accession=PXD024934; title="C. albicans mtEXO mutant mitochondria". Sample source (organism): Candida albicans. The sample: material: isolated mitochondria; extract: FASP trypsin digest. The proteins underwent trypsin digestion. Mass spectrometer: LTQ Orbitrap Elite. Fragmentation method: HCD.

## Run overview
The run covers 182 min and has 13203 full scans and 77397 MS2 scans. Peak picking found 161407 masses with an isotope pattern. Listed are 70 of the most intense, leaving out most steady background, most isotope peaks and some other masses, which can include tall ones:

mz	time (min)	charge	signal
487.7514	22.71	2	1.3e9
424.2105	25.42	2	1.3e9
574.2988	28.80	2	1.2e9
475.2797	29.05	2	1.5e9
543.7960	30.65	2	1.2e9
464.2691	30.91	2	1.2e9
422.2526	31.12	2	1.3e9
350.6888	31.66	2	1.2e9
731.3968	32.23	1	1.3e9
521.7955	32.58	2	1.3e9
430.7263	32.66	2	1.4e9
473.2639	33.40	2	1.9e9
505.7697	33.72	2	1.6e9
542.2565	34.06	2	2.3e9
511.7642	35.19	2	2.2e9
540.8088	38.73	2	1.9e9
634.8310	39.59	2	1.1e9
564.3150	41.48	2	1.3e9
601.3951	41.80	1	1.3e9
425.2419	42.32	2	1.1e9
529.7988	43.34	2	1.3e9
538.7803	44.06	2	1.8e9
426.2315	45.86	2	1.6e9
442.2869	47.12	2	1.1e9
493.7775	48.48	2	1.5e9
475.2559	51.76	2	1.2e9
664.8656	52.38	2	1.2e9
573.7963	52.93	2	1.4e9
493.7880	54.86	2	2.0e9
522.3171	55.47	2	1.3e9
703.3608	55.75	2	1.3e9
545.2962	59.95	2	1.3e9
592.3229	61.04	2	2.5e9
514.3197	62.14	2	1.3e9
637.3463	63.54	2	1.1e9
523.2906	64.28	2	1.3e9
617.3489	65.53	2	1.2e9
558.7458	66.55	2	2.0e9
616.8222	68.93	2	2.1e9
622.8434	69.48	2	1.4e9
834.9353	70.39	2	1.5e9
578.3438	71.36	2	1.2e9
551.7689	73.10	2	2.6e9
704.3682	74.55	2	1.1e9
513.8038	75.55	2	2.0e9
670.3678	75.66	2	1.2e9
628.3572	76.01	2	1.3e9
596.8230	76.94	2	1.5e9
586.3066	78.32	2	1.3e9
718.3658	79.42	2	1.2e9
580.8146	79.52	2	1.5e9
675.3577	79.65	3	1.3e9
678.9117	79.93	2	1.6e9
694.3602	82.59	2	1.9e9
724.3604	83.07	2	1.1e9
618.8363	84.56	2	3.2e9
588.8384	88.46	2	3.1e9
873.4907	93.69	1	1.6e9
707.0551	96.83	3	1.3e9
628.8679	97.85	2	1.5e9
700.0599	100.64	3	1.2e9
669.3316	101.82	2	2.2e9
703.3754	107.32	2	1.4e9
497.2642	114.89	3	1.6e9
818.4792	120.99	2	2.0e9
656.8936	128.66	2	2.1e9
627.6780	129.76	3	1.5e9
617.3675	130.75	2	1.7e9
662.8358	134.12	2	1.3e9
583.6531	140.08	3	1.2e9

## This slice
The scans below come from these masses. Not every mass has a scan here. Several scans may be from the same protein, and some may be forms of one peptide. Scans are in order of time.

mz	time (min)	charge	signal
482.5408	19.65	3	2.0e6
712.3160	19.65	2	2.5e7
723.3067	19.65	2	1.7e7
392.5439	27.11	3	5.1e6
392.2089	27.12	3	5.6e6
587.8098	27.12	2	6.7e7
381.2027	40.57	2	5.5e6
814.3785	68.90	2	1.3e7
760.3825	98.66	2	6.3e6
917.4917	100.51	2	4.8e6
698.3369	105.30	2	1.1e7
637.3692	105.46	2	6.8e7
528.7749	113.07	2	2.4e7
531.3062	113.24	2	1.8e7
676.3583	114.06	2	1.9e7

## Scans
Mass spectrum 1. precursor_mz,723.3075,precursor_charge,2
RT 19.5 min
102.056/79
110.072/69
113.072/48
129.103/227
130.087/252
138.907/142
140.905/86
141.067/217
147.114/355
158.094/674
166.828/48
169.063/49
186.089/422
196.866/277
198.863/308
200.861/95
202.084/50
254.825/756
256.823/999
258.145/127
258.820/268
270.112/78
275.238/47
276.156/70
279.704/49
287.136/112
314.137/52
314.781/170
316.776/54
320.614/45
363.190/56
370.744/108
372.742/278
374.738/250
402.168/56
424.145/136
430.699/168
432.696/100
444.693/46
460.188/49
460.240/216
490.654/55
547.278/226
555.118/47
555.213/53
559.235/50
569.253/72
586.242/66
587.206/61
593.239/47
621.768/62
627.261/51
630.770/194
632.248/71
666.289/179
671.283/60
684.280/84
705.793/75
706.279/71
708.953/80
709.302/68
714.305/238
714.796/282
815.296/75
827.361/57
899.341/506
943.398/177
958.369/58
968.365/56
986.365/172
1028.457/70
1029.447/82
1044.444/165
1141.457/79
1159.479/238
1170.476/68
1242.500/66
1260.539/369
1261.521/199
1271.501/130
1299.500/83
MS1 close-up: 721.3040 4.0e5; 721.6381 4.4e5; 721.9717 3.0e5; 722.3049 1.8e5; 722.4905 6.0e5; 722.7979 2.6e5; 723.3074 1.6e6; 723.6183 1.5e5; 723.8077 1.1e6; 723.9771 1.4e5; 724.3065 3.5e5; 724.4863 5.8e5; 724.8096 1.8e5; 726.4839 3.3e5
Likeliest peptide: NATDTSATDSPSEK and a sodium ion in place of a proton (+21.982 Da), position not fixed by the fragments
ID confidence: strong
From: ATP-binding cassette transporter (SNQ2, A0A1D8PQ95)
Peak identities: y1 (147.114), y2 (276.156), y3 (363.190), y4 (460.240), y5 (547.278), y6 (684.280), y9 (943.398), y10 (1044.444), y11 (1159.479), y12 (1260.539), y12++ (630.770), y13++ (666.289), b2 (186.089), b3 (287.136), b4 (402.168), b9 (899.341), b10 (986.365), b12 (1170.476), b13 (1299.500), y1-H2O (129.103), y1-NH3 (130.087), y2-H2O (258.145), y11-H2O (1141.457), y12-H2O (1242.500), y12-H2O++ (621.768), b2-NH3 (169.063), b3-NH3 (270.112), b10-H2O (968.365), a2 (158.094), a13 (1271.501), parent-H2O++ (714.305), parent-NH3++ (714.796), int. PSE (314.137), imm. E (102.056)

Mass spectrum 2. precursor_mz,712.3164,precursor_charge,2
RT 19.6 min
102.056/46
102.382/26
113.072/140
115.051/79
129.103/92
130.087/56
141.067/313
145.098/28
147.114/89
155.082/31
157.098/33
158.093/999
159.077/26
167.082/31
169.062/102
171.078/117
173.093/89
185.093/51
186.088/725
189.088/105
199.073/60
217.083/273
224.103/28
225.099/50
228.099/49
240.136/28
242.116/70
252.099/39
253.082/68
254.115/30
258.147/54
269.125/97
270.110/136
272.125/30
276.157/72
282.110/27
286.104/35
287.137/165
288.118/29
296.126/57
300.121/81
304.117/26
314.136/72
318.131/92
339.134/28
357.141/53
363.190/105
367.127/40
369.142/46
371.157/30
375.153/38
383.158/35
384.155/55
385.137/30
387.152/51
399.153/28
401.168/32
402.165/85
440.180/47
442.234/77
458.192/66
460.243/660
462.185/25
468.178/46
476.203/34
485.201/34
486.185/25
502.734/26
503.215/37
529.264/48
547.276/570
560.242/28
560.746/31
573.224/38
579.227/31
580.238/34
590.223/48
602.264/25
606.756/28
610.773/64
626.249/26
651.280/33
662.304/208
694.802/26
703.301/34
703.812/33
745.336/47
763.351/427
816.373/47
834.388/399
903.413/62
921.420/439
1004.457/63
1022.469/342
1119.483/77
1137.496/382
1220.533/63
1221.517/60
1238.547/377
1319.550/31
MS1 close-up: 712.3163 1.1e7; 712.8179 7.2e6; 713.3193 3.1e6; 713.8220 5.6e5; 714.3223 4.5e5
Against scan 1, this peptide measures about 21.98 Da lighter. Shared peaks include that scan's b2, b3, b4, y1, y2, y3, y4 and y5. Moved by the same mass: scan 1's y6 to 662.304, y9 to 921.420, y10 to 1022.469, y11 to 1137.496, y12 to 1238.547.
Likeliest peptide: NATDTSATDSPSEK
ID confidence: very strong
From: ATP-binding cassette transporter (SNQ2, A0A1D8PQ95)
Peak identities: y1 (147.114), y2 (276.157), y3 (363.190), y4 (460.243), y5 (547.276), y6 (662.304), y7 (763.351), y8 (834.388), y9 (921.420), y10 (1022.469), y11 (1137.496), y12 (1238.547), b2 (186.088), b3 (287.137), b4 (402.165), b5 (503.215), y1-H2O (129.103), y1-NH3 (130.087), y2-H2O (258.147), y4-H2O (442.234), y5-H2O (529.264), y7-H2O (745.336), y8-H2O (816.373), y9-H2O (903.413), y10-H2O (1004.457), y10-H2O++ (502.734), y11-H2O (1119.483), y11-H2O++ (560.242), y12-H2O (1220.533), y12-NH3 (1221.517), y12-H2O++ (610.773), b2-NH3 (169.062), b3-H2O (269.125), b3-NH3 (270.110), b4-H2O (384.155), b4-NH3 (385.137), b5-H2O (485.201), b5-NH3 (486.185), b6-NH3 (573.224), a2 (158.093), int. SA-H2O (141.067), int. AT-CO (145.098), int. AT-H2O (155.082), int. SP-CO (157.098), int. SA (159.077), int. SP-H2O (167.082), int. TS-H2O (171.078), int. AT (173.093), int. SP (185.093), int. TS (189.088), int. TD-H2O (199.073), int. TD (217.083), int. SPS-H2O (254.115), int. SPS (272.125), int. DSP-H2O (282.110), int. DTS-H2O (286.104), int. PSE-H2O (296.126), int. DSP (300.121), int. DTS (304.117), int. PSE (314.136), int. TDT (318.131), int. DTSA (375.153), int. DSPS (387.152), int. TDSP (401.168), imm. E (102.056), y11-H2O++ 13C (560.746)

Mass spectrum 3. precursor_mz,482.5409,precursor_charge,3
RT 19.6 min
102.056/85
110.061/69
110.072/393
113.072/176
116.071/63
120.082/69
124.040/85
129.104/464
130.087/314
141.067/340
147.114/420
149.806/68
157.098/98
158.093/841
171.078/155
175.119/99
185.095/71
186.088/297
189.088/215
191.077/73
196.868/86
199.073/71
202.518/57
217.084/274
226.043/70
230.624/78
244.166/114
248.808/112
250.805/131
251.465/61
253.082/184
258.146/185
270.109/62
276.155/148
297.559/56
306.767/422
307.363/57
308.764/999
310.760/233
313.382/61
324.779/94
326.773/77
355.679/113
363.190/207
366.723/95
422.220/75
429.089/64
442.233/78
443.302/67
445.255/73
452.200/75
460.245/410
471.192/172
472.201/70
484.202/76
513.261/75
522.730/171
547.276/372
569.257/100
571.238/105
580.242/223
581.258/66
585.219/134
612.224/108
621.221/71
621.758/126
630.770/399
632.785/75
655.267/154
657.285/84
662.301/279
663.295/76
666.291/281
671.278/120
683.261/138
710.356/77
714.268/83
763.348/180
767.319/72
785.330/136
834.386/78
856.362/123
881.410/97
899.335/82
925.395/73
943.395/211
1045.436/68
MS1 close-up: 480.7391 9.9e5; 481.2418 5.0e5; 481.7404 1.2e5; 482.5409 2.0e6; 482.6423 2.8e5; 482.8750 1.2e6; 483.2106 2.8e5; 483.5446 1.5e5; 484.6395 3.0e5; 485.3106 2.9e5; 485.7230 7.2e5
The same neutral mass and time as scan 1, whose b9, y2, y3, y4, y5, y9, y12++ and y13++ recur. So it is probably the same peptide, although on its own this scan gives no match.
Likeliest peptide: unassigned

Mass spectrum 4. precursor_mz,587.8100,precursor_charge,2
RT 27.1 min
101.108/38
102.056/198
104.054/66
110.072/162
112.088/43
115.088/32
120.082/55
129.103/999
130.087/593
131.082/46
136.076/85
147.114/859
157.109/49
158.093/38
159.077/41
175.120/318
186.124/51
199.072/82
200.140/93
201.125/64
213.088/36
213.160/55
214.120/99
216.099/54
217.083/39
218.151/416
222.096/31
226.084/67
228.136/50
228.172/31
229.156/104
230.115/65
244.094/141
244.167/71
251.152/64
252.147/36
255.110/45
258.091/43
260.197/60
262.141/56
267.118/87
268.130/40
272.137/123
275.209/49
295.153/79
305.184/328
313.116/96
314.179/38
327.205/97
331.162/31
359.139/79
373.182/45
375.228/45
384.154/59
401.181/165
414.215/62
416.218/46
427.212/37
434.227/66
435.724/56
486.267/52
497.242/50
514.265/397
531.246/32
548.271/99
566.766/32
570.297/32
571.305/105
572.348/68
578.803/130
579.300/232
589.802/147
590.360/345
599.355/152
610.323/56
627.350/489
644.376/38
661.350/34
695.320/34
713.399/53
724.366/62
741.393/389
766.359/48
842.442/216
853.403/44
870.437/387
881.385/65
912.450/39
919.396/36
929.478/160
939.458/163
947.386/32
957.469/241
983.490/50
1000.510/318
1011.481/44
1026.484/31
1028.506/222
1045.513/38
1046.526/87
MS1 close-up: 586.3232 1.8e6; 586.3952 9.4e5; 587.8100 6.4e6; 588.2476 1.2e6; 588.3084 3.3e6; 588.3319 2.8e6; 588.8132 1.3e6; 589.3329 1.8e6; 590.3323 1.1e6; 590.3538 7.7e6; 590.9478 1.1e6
Likeliest peptide: RDELINESAK
ID confidence: very strong
From: ATP-binding cassette transporter (SNQ2, A0A1D8PQ95)
Peak identities: y1 (147.114), y2 (218.151), y3 (305.184), y4 (434.227), y5 (548.271), y6 (661.350), b2 (272.137), b3 (401.181), b4 (514.265), b5 (627.350), b5++ (314.179), b6 (741.393), b7 (870.437), b7++ (435.724), b8 (957.469), b9 (1028.506), y1-H2O (129.103), y1-NH3 (130.087), y2-H2O (200.140), y2-NH3 (201.125), y4-H2O (416.218), y5-NH3 (531.246), y9-H2O (1000.510), b2-NH3 (255.110), b3-NH3 (384.154), b4-NH3 (497.242), b5-NH3 (610.323), b6-NH3 (724.366), b7-NH3 (853.403), b7-NH3++ (427.212), b8-H2O (939.458), b9-NH3 (1011.481), a3 (373.182), a4 (486.267), a5 (599.355), a6 (713.399), a7 (842.442), a8 (929.478), parent-H2O++ (578.803), parent-NH3++ (579.300), int. SA-CO (131.082), int. SA (159.077), int. ES-H2O (199.072), int. NE-CO (216.099), int. ES (217.083), int. NE-H2O (226.084), int. IN (228.136), int. NE (244.094), imm. K (101.108), imm. E (102.056), imm. R-NH3 (112.088)

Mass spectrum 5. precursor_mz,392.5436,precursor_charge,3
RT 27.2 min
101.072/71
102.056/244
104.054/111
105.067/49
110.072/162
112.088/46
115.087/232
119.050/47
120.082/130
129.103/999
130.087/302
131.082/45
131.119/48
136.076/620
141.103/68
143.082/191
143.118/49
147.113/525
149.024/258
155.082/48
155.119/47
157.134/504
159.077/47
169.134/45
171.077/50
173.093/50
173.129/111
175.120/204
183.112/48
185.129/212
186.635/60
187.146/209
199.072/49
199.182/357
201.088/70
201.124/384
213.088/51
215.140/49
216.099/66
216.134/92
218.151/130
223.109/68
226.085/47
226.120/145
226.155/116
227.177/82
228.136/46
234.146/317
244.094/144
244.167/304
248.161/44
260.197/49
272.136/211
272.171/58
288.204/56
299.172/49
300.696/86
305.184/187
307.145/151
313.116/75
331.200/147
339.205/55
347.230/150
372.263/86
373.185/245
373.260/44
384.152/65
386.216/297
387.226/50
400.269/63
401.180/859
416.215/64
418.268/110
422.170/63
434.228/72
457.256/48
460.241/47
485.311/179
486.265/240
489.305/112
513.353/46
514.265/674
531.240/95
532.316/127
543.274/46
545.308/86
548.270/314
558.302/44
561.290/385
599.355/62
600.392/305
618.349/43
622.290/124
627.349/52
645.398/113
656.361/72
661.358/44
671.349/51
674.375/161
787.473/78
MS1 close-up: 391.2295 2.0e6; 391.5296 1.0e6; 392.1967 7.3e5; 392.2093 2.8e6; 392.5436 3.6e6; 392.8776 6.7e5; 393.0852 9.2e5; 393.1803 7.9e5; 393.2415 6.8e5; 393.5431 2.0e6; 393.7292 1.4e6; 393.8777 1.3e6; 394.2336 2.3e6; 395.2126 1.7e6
Likeliest peptide: RDELINESAK selected as M+1
ID confidence: very strong
From: ATP-binding cassette transporter (SNQ2, A0A1D8PQ95)
Peak identities: y1 (147.113), y2 (218.151), y3 (305.184), y4 (434.228), y5 (548.270), y6 (661.358), b2 (272.136), b3 (401.180), b4 (514.265), b5 (627.349), y1-H2O (129.103), y1-NH3 (130.087), y2-NH3 (201.124), y4-H2O (416.215), y5-NH3 (531.240), b3-NH3 (384.152), a3 (373.185), a5 (599.355), imm. E (102.056), imm. R-NH3 (112.088)

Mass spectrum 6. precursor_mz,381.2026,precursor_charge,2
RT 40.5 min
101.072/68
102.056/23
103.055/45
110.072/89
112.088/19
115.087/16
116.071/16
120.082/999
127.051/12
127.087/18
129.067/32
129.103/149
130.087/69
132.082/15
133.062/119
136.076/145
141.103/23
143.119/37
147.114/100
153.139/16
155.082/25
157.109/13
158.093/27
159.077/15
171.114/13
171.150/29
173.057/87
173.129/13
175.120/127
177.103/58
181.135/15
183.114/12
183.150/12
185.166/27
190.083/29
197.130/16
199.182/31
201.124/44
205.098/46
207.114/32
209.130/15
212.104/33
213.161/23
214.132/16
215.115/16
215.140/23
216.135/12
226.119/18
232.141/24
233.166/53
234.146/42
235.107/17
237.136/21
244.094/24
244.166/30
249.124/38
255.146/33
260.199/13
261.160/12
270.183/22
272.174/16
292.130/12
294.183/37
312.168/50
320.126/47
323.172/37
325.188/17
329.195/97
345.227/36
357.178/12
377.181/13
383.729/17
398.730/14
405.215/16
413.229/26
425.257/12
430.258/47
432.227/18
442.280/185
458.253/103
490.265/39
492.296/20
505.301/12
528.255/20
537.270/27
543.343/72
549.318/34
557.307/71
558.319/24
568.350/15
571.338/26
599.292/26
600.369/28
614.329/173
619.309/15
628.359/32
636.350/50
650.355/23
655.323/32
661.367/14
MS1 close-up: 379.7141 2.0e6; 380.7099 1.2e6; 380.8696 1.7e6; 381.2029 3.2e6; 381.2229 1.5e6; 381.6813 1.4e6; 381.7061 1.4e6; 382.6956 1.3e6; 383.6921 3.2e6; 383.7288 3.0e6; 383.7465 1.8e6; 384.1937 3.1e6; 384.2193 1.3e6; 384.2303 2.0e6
Likeliest peptide: FGDIGPR
ID confidence: very strong
From: ATP-binding cassette transporter (SNQ2, A0A1D8PQ95)
Peak identities: y1 (175.120), y2 (272.174), y3 (329.195), y4 (442.280), y5 (557.307), y6 (614.329), b2 (205.098), b3 (320.126), y1-H2O (157.109), y1-NH3 (158.093), y2-NH3 (255.146), y3-NH3 (312.168), y4-NH3 (425.257), a2 (177.103), a3 (292.130), int. GP-CO (127.087), int. IG-CO (143.119), int. GP (155.082), int. IG (171.114), int. GD (173.057), imm. R-NH3 (112.088), imm. F (120.082)

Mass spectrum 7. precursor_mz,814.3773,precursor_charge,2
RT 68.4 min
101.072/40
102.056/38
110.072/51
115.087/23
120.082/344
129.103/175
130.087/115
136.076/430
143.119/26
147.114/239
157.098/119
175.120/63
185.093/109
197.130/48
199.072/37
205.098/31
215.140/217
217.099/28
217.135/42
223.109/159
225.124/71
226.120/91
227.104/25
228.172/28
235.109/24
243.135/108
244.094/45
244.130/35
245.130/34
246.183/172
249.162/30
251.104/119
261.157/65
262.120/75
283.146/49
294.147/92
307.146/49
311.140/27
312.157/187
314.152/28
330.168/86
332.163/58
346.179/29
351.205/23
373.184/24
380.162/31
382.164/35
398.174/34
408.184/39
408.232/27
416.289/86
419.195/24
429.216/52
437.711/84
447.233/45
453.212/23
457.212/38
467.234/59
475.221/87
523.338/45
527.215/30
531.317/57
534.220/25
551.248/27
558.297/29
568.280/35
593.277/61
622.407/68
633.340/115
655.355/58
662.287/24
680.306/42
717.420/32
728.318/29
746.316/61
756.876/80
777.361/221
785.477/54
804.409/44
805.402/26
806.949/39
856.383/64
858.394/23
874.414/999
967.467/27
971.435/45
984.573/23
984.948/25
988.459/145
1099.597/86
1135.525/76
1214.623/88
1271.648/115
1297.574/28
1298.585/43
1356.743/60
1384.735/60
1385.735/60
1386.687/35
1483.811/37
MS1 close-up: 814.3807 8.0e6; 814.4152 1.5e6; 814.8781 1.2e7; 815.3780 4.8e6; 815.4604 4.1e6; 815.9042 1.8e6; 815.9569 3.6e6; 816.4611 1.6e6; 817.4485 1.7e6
Likeliest peptide: ELSYFNPPSGQTC[Carbamidomethyl]K
ID confidence: very strong
From: ATP-binding cassette transporter (SNQ2, A0A1D8PQ95)
Peak identities: y1 (147.114), y2 (307.146), y5 (593.277), y6 (680.306), y7 (777.361), y8 (874.414), y8++ (437.711), y9 (988.459), y10 (1135.525), y11 (1298.585), b2 (243.135), b3 (330.168), y1-H2O (129.103), y1-NH3 (130.087), y9-NH3 (971.435), b2-H2O (225.124), b3-H2O (312.157), b4-H2O (475.221), a1 (102.056), a2 (215.140), int. PS-CO (157.098), int. PS (185.093), int. SY-CO (223.109), int. SY (251.104), int. FN (262.120), int. YF-CO (283.146), int. YF (311.140), int. SYF-H2O (380.162), int. SYF (398.174), int. PPSGQT (568.280), imm. Q (101.072), imm. F (120.082), imm. Y (136.076)

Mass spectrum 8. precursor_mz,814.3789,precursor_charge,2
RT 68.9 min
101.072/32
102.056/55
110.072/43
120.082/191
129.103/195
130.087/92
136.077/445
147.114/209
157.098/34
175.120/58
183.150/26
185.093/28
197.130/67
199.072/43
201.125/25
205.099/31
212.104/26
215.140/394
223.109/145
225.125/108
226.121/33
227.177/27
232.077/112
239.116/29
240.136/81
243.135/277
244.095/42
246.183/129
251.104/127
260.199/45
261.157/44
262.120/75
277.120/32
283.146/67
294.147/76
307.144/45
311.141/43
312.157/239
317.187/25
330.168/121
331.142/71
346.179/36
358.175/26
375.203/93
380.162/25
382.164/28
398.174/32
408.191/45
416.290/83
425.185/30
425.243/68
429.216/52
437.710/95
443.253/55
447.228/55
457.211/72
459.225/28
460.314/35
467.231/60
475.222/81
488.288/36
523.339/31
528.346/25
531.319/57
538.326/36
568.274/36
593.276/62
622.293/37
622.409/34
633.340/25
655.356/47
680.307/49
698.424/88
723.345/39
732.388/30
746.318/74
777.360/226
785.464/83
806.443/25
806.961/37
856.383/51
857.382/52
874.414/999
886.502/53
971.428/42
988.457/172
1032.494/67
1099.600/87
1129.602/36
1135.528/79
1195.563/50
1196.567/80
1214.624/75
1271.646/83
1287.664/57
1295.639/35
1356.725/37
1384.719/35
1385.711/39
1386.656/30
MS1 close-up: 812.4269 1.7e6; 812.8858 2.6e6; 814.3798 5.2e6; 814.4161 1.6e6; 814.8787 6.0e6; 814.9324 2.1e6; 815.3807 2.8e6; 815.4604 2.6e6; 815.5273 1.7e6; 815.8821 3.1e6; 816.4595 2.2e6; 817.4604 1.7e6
Same precursor as scan 7. Recurring here: scan 7's y2, y5, y6, y7, y8, y8++, y9 and y10.
Likeliest peptide: ELSYFNPPSGQTC[Carbamidomethyl]K
ID confidence: very strong
From: ATP-binding cassette transporter (SNQ2, A0A1D8PQ95)
Peak identities: y1 (147.114), y2 (307.144), y3 (408.191), y5 (593.276), y6 (680.307), y7 (777.360), y8 (874.414), y8++ (437.710), y9 (988.457), y10 (1135.528), b2 (243.135), b3 (330.168), y1-H2O (129.103), y1-NH3 (130.087), y8-NH3 (857.382), y9-NH3 (971.428), b2-H2O (225.125), b3-H2O (312.157), b4-H2O (475.222), b5-H2O (622.293), a1 (102.056), a2 (215.140), int. PS-CO (157.098), int. PS (185.093), int. LS (201.125), int. NP (212.104), int. SY-CO (223.109), int. SY (251.104), int. FN (262.120), int. YF-CO (283.146), int. YF (311.141), int. SYF-H2O (380.162), int. SYF (398.174), int. YFN (425.185), int. PPSGQT (568.274), imm. Q (101.072), imm. F (120.082), imm. Y (136.077)

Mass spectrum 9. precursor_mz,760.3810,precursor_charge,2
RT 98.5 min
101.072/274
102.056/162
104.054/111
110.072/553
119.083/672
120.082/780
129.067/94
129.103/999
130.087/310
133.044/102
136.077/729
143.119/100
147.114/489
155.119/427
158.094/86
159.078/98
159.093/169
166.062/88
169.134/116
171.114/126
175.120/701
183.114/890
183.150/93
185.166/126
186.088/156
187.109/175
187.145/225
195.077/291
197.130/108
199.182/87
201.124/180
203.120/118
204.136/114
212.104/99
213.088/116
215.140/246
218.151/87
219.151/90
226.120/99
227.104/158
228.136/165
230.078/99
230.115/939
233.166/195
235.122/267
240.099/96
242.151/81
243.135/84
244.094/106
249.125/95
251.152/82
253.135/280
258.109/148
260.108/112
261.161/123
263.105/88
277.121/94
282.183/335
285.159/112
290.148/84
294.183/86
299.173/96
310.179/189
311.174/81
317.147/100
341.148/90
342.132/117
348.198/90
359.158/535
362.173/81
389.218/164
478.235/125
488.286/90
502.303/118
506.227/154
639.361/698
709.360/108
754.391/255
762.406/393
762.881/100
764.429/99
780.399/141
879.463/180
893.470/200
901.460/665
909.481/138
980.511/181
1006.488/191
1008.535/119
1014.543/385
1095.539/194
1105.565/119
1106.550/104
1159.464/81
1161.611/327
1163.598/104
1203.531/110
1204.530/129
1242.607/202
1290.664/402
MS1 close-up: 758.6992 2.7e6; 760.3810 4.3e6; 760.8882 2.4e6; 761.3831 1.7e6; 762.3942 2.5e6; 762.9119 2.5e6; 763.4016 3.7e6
Likeliest peptide: TQEFIFDHIVDR
ID confidence: strong
From: N(6)-L-threonylcarbamoyladenine synthase (QRI7, A0A1D8PL67)
Peak identities: y1 (175.120), y2 (290.148), y3 (389.218), y4 (502.303), y5 (639.361), y6 (754.391), y7 (901.460), y8 (1014.543), y9 (1161.611), y10 (1290.664), b2 (230.115), b3 (359.158), b4 (506.227), y1-NH3 (158.094), b2-H2O (212.104), b2-NH3 (213.088), b3-H2O (341.148), b3-NH3 (342.132), a4 (478.235), imm. Q (101.072), imm. E (102.056), imm. H (110.072), imm. F (120.082)

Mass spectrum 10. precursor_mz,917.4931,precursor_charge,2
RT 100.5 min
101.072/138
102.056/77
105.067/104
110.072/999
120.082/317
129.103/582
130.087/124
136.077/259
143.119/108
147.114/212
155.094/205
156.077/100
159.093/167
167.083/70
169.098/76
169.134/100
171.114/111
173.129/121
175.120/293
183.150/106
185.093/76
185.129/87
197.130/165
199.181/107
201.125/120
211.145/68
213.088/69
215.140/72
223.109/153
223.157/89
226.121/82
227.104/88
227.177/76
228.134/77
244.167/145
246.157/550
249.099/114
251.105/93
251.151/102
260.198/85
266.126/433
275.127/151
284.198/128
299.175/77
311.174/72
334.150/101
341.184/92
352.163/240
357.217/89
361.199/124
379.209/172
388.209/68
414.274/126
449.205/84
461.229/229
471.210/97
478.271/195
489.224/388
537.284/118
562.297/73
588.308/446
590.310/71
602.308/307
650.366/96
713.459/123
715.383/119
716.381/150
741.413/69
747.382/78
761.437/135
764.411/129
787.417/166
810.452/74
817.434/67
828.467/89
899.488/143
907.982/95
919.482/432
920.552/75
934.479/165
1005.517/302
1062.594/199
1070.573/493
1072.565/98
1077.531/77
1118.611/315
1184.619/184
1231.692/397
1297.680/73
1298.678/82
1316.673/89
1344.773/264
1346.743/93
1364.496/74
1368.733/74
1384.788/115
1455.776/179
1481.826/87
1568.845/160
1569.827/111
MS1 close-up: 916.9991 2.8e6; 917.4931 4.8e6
Likeliest peptide: HQISALNPPDLLC[Carbamidomethyl]VTR
ID confidence: very strong
From: N(6)-L-threonylcarbamoyladenine synthase (QRI7, A0A1D8PL67)
Peak identities: y1 (175.120), y6 (761.437), y9 (1070.573), y10 (1184.619), y12 (1368.733), y13 (1455.776), y14 (1568.845), b2 (266.126), b3 (379.209), b5 (537.284), b6 (650.366), b7 (764.411), b2-NH3 (249.099), b3-H2O (361.199), b7-NH3 (747.382), int. ALN (299.175), imm. Q (101.072), imm. H (110.072)

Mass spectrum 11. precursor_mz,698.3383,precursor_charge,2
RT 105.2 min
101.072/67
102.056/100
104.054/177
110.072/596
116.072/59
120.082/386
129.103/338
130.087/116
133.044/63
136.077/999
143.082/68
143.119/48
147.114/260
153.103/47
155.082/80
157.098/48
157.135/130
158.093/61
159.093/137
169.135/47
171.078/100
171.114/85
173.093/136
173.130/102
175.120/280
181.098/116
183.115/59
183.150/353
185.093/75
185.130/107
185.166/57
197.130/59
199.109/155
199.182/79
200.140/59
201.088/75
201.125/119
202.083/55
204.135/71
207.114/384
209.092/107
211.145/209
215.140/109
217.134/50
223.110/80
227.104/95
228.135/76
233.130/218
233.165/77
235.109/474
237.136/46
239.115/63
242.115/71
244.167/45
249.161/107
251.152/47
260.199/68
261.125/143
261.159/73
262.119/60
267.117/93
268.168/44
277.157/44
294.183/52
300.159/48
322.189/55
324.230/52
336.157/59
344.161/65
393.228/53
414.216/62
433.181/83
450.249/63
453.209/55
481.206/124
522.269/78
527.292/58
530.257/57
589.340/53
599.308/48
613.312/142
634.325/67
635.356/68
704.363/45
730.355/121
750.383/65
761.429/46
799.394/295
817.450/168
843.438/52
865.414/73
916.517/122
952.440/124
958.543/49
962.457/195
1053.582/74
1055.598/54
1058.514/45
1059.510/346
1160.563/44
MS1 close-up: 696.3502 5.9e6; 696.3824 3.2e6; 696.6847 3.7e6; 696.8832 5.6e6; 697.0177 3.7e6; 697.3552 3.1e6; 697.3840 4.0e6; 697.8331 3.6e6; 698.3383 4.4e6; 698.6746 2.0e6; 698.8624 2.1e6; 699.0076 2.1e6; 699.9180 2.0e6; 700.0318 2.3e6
Likeliest peptide: YATPYWYQFR selected as M+1
ID confidence: very strong
From: ATP-binding cassette transporter (SNQ2, A0A1D8PQ95)
Peak identities: y1 (175.120), y2 (322.189), y3 (450.249), y4 (613.312), y5 (799.394), y6 (962.457), y7 (1059.510), y7++ (530.257), y8 (1160.563), b2 (235.109), b3 (336.157), y1-NH3 (158.093), a2 (207.114), imm. Q (101.072), imm. F (120.082), imm. Y (136.077), imm. W (159.093)

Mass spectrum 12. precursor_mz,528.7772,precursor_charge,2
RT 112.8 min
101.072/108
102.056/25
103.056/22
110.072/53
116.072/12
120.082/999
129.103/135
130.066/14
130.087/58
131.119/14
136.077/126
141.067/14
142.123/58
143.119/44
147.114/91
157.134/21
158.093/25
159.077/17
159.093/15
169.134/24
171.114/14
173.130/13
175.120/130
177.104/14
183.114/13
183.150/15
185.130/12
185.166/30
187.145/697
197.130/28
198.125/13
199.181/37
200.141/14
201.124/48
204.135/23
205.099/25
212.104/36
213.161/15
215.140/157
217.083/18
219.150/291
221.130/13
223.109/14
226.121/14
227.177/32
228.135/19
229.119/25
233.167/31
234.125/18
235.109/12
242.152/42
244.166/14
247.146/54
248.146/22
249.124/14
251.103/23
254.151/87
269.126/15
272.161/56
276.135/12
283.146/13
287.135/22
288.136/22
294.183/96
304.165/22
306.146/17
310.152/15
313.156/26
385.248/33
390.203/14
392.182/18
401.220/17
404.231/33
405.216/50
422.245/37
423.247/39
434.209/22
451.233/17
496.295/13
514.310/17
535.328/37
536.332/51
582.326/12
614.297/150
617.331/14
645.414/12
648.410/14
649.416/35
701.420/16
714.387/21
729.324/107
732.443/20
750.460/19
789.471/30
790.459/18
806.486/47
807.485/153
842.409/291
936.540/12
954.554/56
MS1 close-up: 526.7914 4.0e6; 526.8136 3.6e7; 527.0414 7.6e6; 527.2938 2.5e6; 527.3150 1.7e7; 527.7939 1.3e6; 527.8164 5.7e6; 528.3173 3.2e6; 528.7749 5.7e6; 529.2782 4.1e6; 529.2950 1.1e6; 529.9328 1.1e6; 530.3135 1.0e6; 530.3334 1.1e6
Likeliest peptide: TILDYFER
ID confidence: very strong
From: ATP-binding cassette transporter (SNQ2, A0A1D8PQ95)
Peak identities: y1 (175.120), y2 (304.165), y3 (451.233), y4 (614.297), y5 (729.324), y6 (842.409), b2 (215.140), y1-NH3 (158.093), y2-NH3 (287.135), y3-NH3 (434.209), b2-H2O (197.130), a2 (187.145), int. IL-CO (199.181), int. LD-CO (201.124), int. IL (227.177), int. LD (229.119), int. LDY (392.182), imm. E (102.056), imm. F (120.082), imm. Y (136.077)

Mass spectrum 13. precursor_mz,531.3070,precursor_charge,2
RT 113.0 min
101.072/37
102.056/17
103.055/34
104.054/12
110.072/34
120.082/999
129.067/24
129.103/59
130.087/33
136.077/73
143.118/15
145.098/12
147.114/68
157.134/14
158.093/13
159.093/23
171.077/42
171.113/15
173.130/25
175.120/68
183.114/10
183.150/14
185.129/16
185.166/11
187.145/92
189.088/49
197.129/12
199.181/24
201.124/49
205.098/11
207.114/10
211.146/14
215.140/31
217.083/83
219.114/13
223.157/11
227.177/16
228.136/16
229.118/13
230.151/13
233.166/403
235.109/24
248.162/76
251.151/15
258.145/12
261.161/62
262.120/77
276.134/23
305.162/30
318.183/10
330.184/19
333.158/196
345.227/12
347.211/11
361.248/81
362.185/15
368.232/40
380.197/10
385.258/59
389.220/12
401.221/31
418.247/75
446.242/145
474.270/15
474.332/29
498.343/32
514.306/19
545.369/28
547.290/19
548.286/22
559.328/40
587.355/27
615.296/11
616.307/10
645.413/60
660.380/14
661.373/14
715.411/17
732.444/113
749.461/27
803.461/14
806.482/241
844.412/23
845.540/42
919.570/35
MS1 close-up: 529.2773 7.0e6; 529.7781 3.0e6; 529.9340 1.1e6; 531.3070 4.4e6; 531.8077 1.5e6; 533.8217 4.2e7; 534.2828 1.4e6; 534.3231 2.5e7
Likeliest peptide: TDLSFLPIR
ID confidence: very strong
From: N(6)-L-threonylcarbamoyladenine synthase (QRI7, A0A1D8PL67)
Peak identities: y1 (175.120), y3 (385.258), y4 (498.343), y5 (645.413), y6 (732.444), b2 (217.083), y1-NH3 (158.093), y3-NH3 (368.232), y6-NH3 (715.411), a2 (189.088), imm. F (120.082)

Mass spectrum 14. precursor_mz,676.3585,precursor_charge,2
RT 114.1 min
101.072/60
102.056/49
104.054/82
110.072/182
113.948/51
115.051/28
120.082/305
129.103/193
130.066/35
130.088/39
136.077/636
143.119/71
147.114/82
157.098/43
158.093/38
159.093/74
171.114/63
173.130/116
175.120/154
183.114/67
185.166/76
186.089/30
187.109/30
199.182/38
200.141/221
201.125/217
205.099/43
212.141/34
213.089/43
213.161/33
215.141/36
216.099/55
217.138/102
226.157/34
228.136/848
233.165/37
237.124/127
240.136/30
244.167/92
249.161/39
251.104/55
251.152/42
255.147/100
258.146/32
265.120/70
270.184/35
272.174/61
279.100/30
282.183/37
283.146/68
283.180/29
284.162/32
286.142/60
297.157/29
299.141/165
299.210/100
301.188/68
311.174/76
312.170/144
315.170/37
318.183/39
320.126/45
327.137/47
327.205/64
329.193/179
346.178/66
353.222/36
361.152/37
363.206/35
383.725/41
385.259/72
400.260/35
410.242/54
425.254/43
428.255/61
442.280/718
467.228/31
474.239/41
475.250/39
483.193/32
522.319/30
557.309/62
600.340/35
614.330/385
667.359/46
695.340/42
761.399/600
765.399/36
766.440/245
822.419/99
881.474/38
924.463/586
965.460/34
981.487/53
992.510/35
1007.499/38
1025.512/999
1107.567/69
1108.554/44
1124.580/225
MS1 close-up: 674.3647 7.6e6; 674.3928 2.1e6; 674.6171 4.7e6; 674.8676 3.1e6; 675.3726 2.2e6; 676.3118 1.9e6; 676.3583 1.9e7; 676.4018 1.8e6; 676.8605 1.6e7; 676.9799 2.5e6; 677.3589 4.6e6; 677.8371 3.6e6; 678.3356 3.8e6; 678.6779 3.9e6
Against scan 6, the neutral mass is about 590.31 Da heavier. Shared peaks include scan 6's y1, y2, y3, y4, y5 and y6.
Likeliest peptide: GGIVTYFGDIGPR
ID confidence: very strong
From: ATP-binding cassette transporter (SNQ2, A0A1D8PQ95)
Peak identities: y1 (175.120), y2 (272.174), y3 (329.193), y4 (442.280), y5 (557.309), y6 (614.330), y7 (761.399), y8 (924.463), y9 (1025.512), y10 (1124.580), b2 (115.051), b3 (228.136), b4 (327.205), b5 (428.255), y1-NH3 (158.093), y2-NH3 (255.147), y3-NH3 (312.170), y4-NH3 (425.254), y9-H2O (1007.499), b5-H2O (410.242), a3 (200.141), a4 (299.210), a5 (400.260), parent-H2O++ (667.359), int. GI-CO (143.119), int. GI (171.114), int. VT-CO (173.130), int. VT-H2O (183.114), int. IV-CO (185.166), int. VT (201.125), int. FG (205.099), int. IV (213.161), int. TY-CO (237.124), int. TY (265.120), int. GIV (270.184), int. GDI (286.142), int. FGD (320.126), int. YFGD (483.193), imm. F (120.082), imm. Y (136.077)

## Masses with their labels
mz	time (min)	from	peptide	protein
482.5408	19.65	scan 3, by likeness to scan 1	NATDTSATDSPSEK with a sodium ion in place of a proton (+21.982 Da) (unlocalised)	SNQ2
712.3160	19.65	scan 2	NATDTSATDSPSEK	SNQ2
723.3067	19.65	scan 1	NATDTSATDSPSEK + a sodium ion in place of a proton (+21.982 Da) (site open)	SNQ2
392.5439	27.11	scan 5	RDELINESAK selected as M+1	SNQ2
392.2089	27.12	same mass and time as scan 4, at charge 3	RDELINESAK	SNQ2
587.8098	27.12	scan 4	RDELINESAK	SNQ2
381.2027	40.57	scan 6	FGDIGPR	SNQ2
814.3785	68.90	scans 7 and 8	ELSYFNPPSGQTC[Carbamidomethyl]K	SNQ2
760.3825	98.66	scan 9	TQEFIFDHIVDR	QRI7
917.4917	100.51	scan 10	HQISALNPPDLLC[Carbamidomethyl]VTR	QRI7
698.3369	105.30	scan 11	YATPYWYQFR selected as M+1	SNQ2
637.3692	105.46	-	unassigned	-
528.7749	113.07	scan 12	TILDYFER	SNQ2
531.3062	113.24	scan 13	TDLSFLPIR	QRI7
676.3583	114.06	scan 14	GGIVTYFGDIGPR	SNQ2

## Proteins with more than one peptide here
- Scans 1, 2, 4, 5, 6, 7, 8, 11, 12 and 14: 7 peptides of ATP-binding cassette transporter (SNQ2, A0A1D8PQ95). These scans cover residues 1063-1075, 1078-1085, 1134-1157, 1163-1172 and 1391-1404 of its 1495 residues.
- Scans 9, 10 and 13: 3 peptides of N(6)-L-threonylcarbamoyladenine synthase (QRI7, A0A1D8PL67). These scans cover residues 93-108, 315-326 and 415-423 of its 450 residues.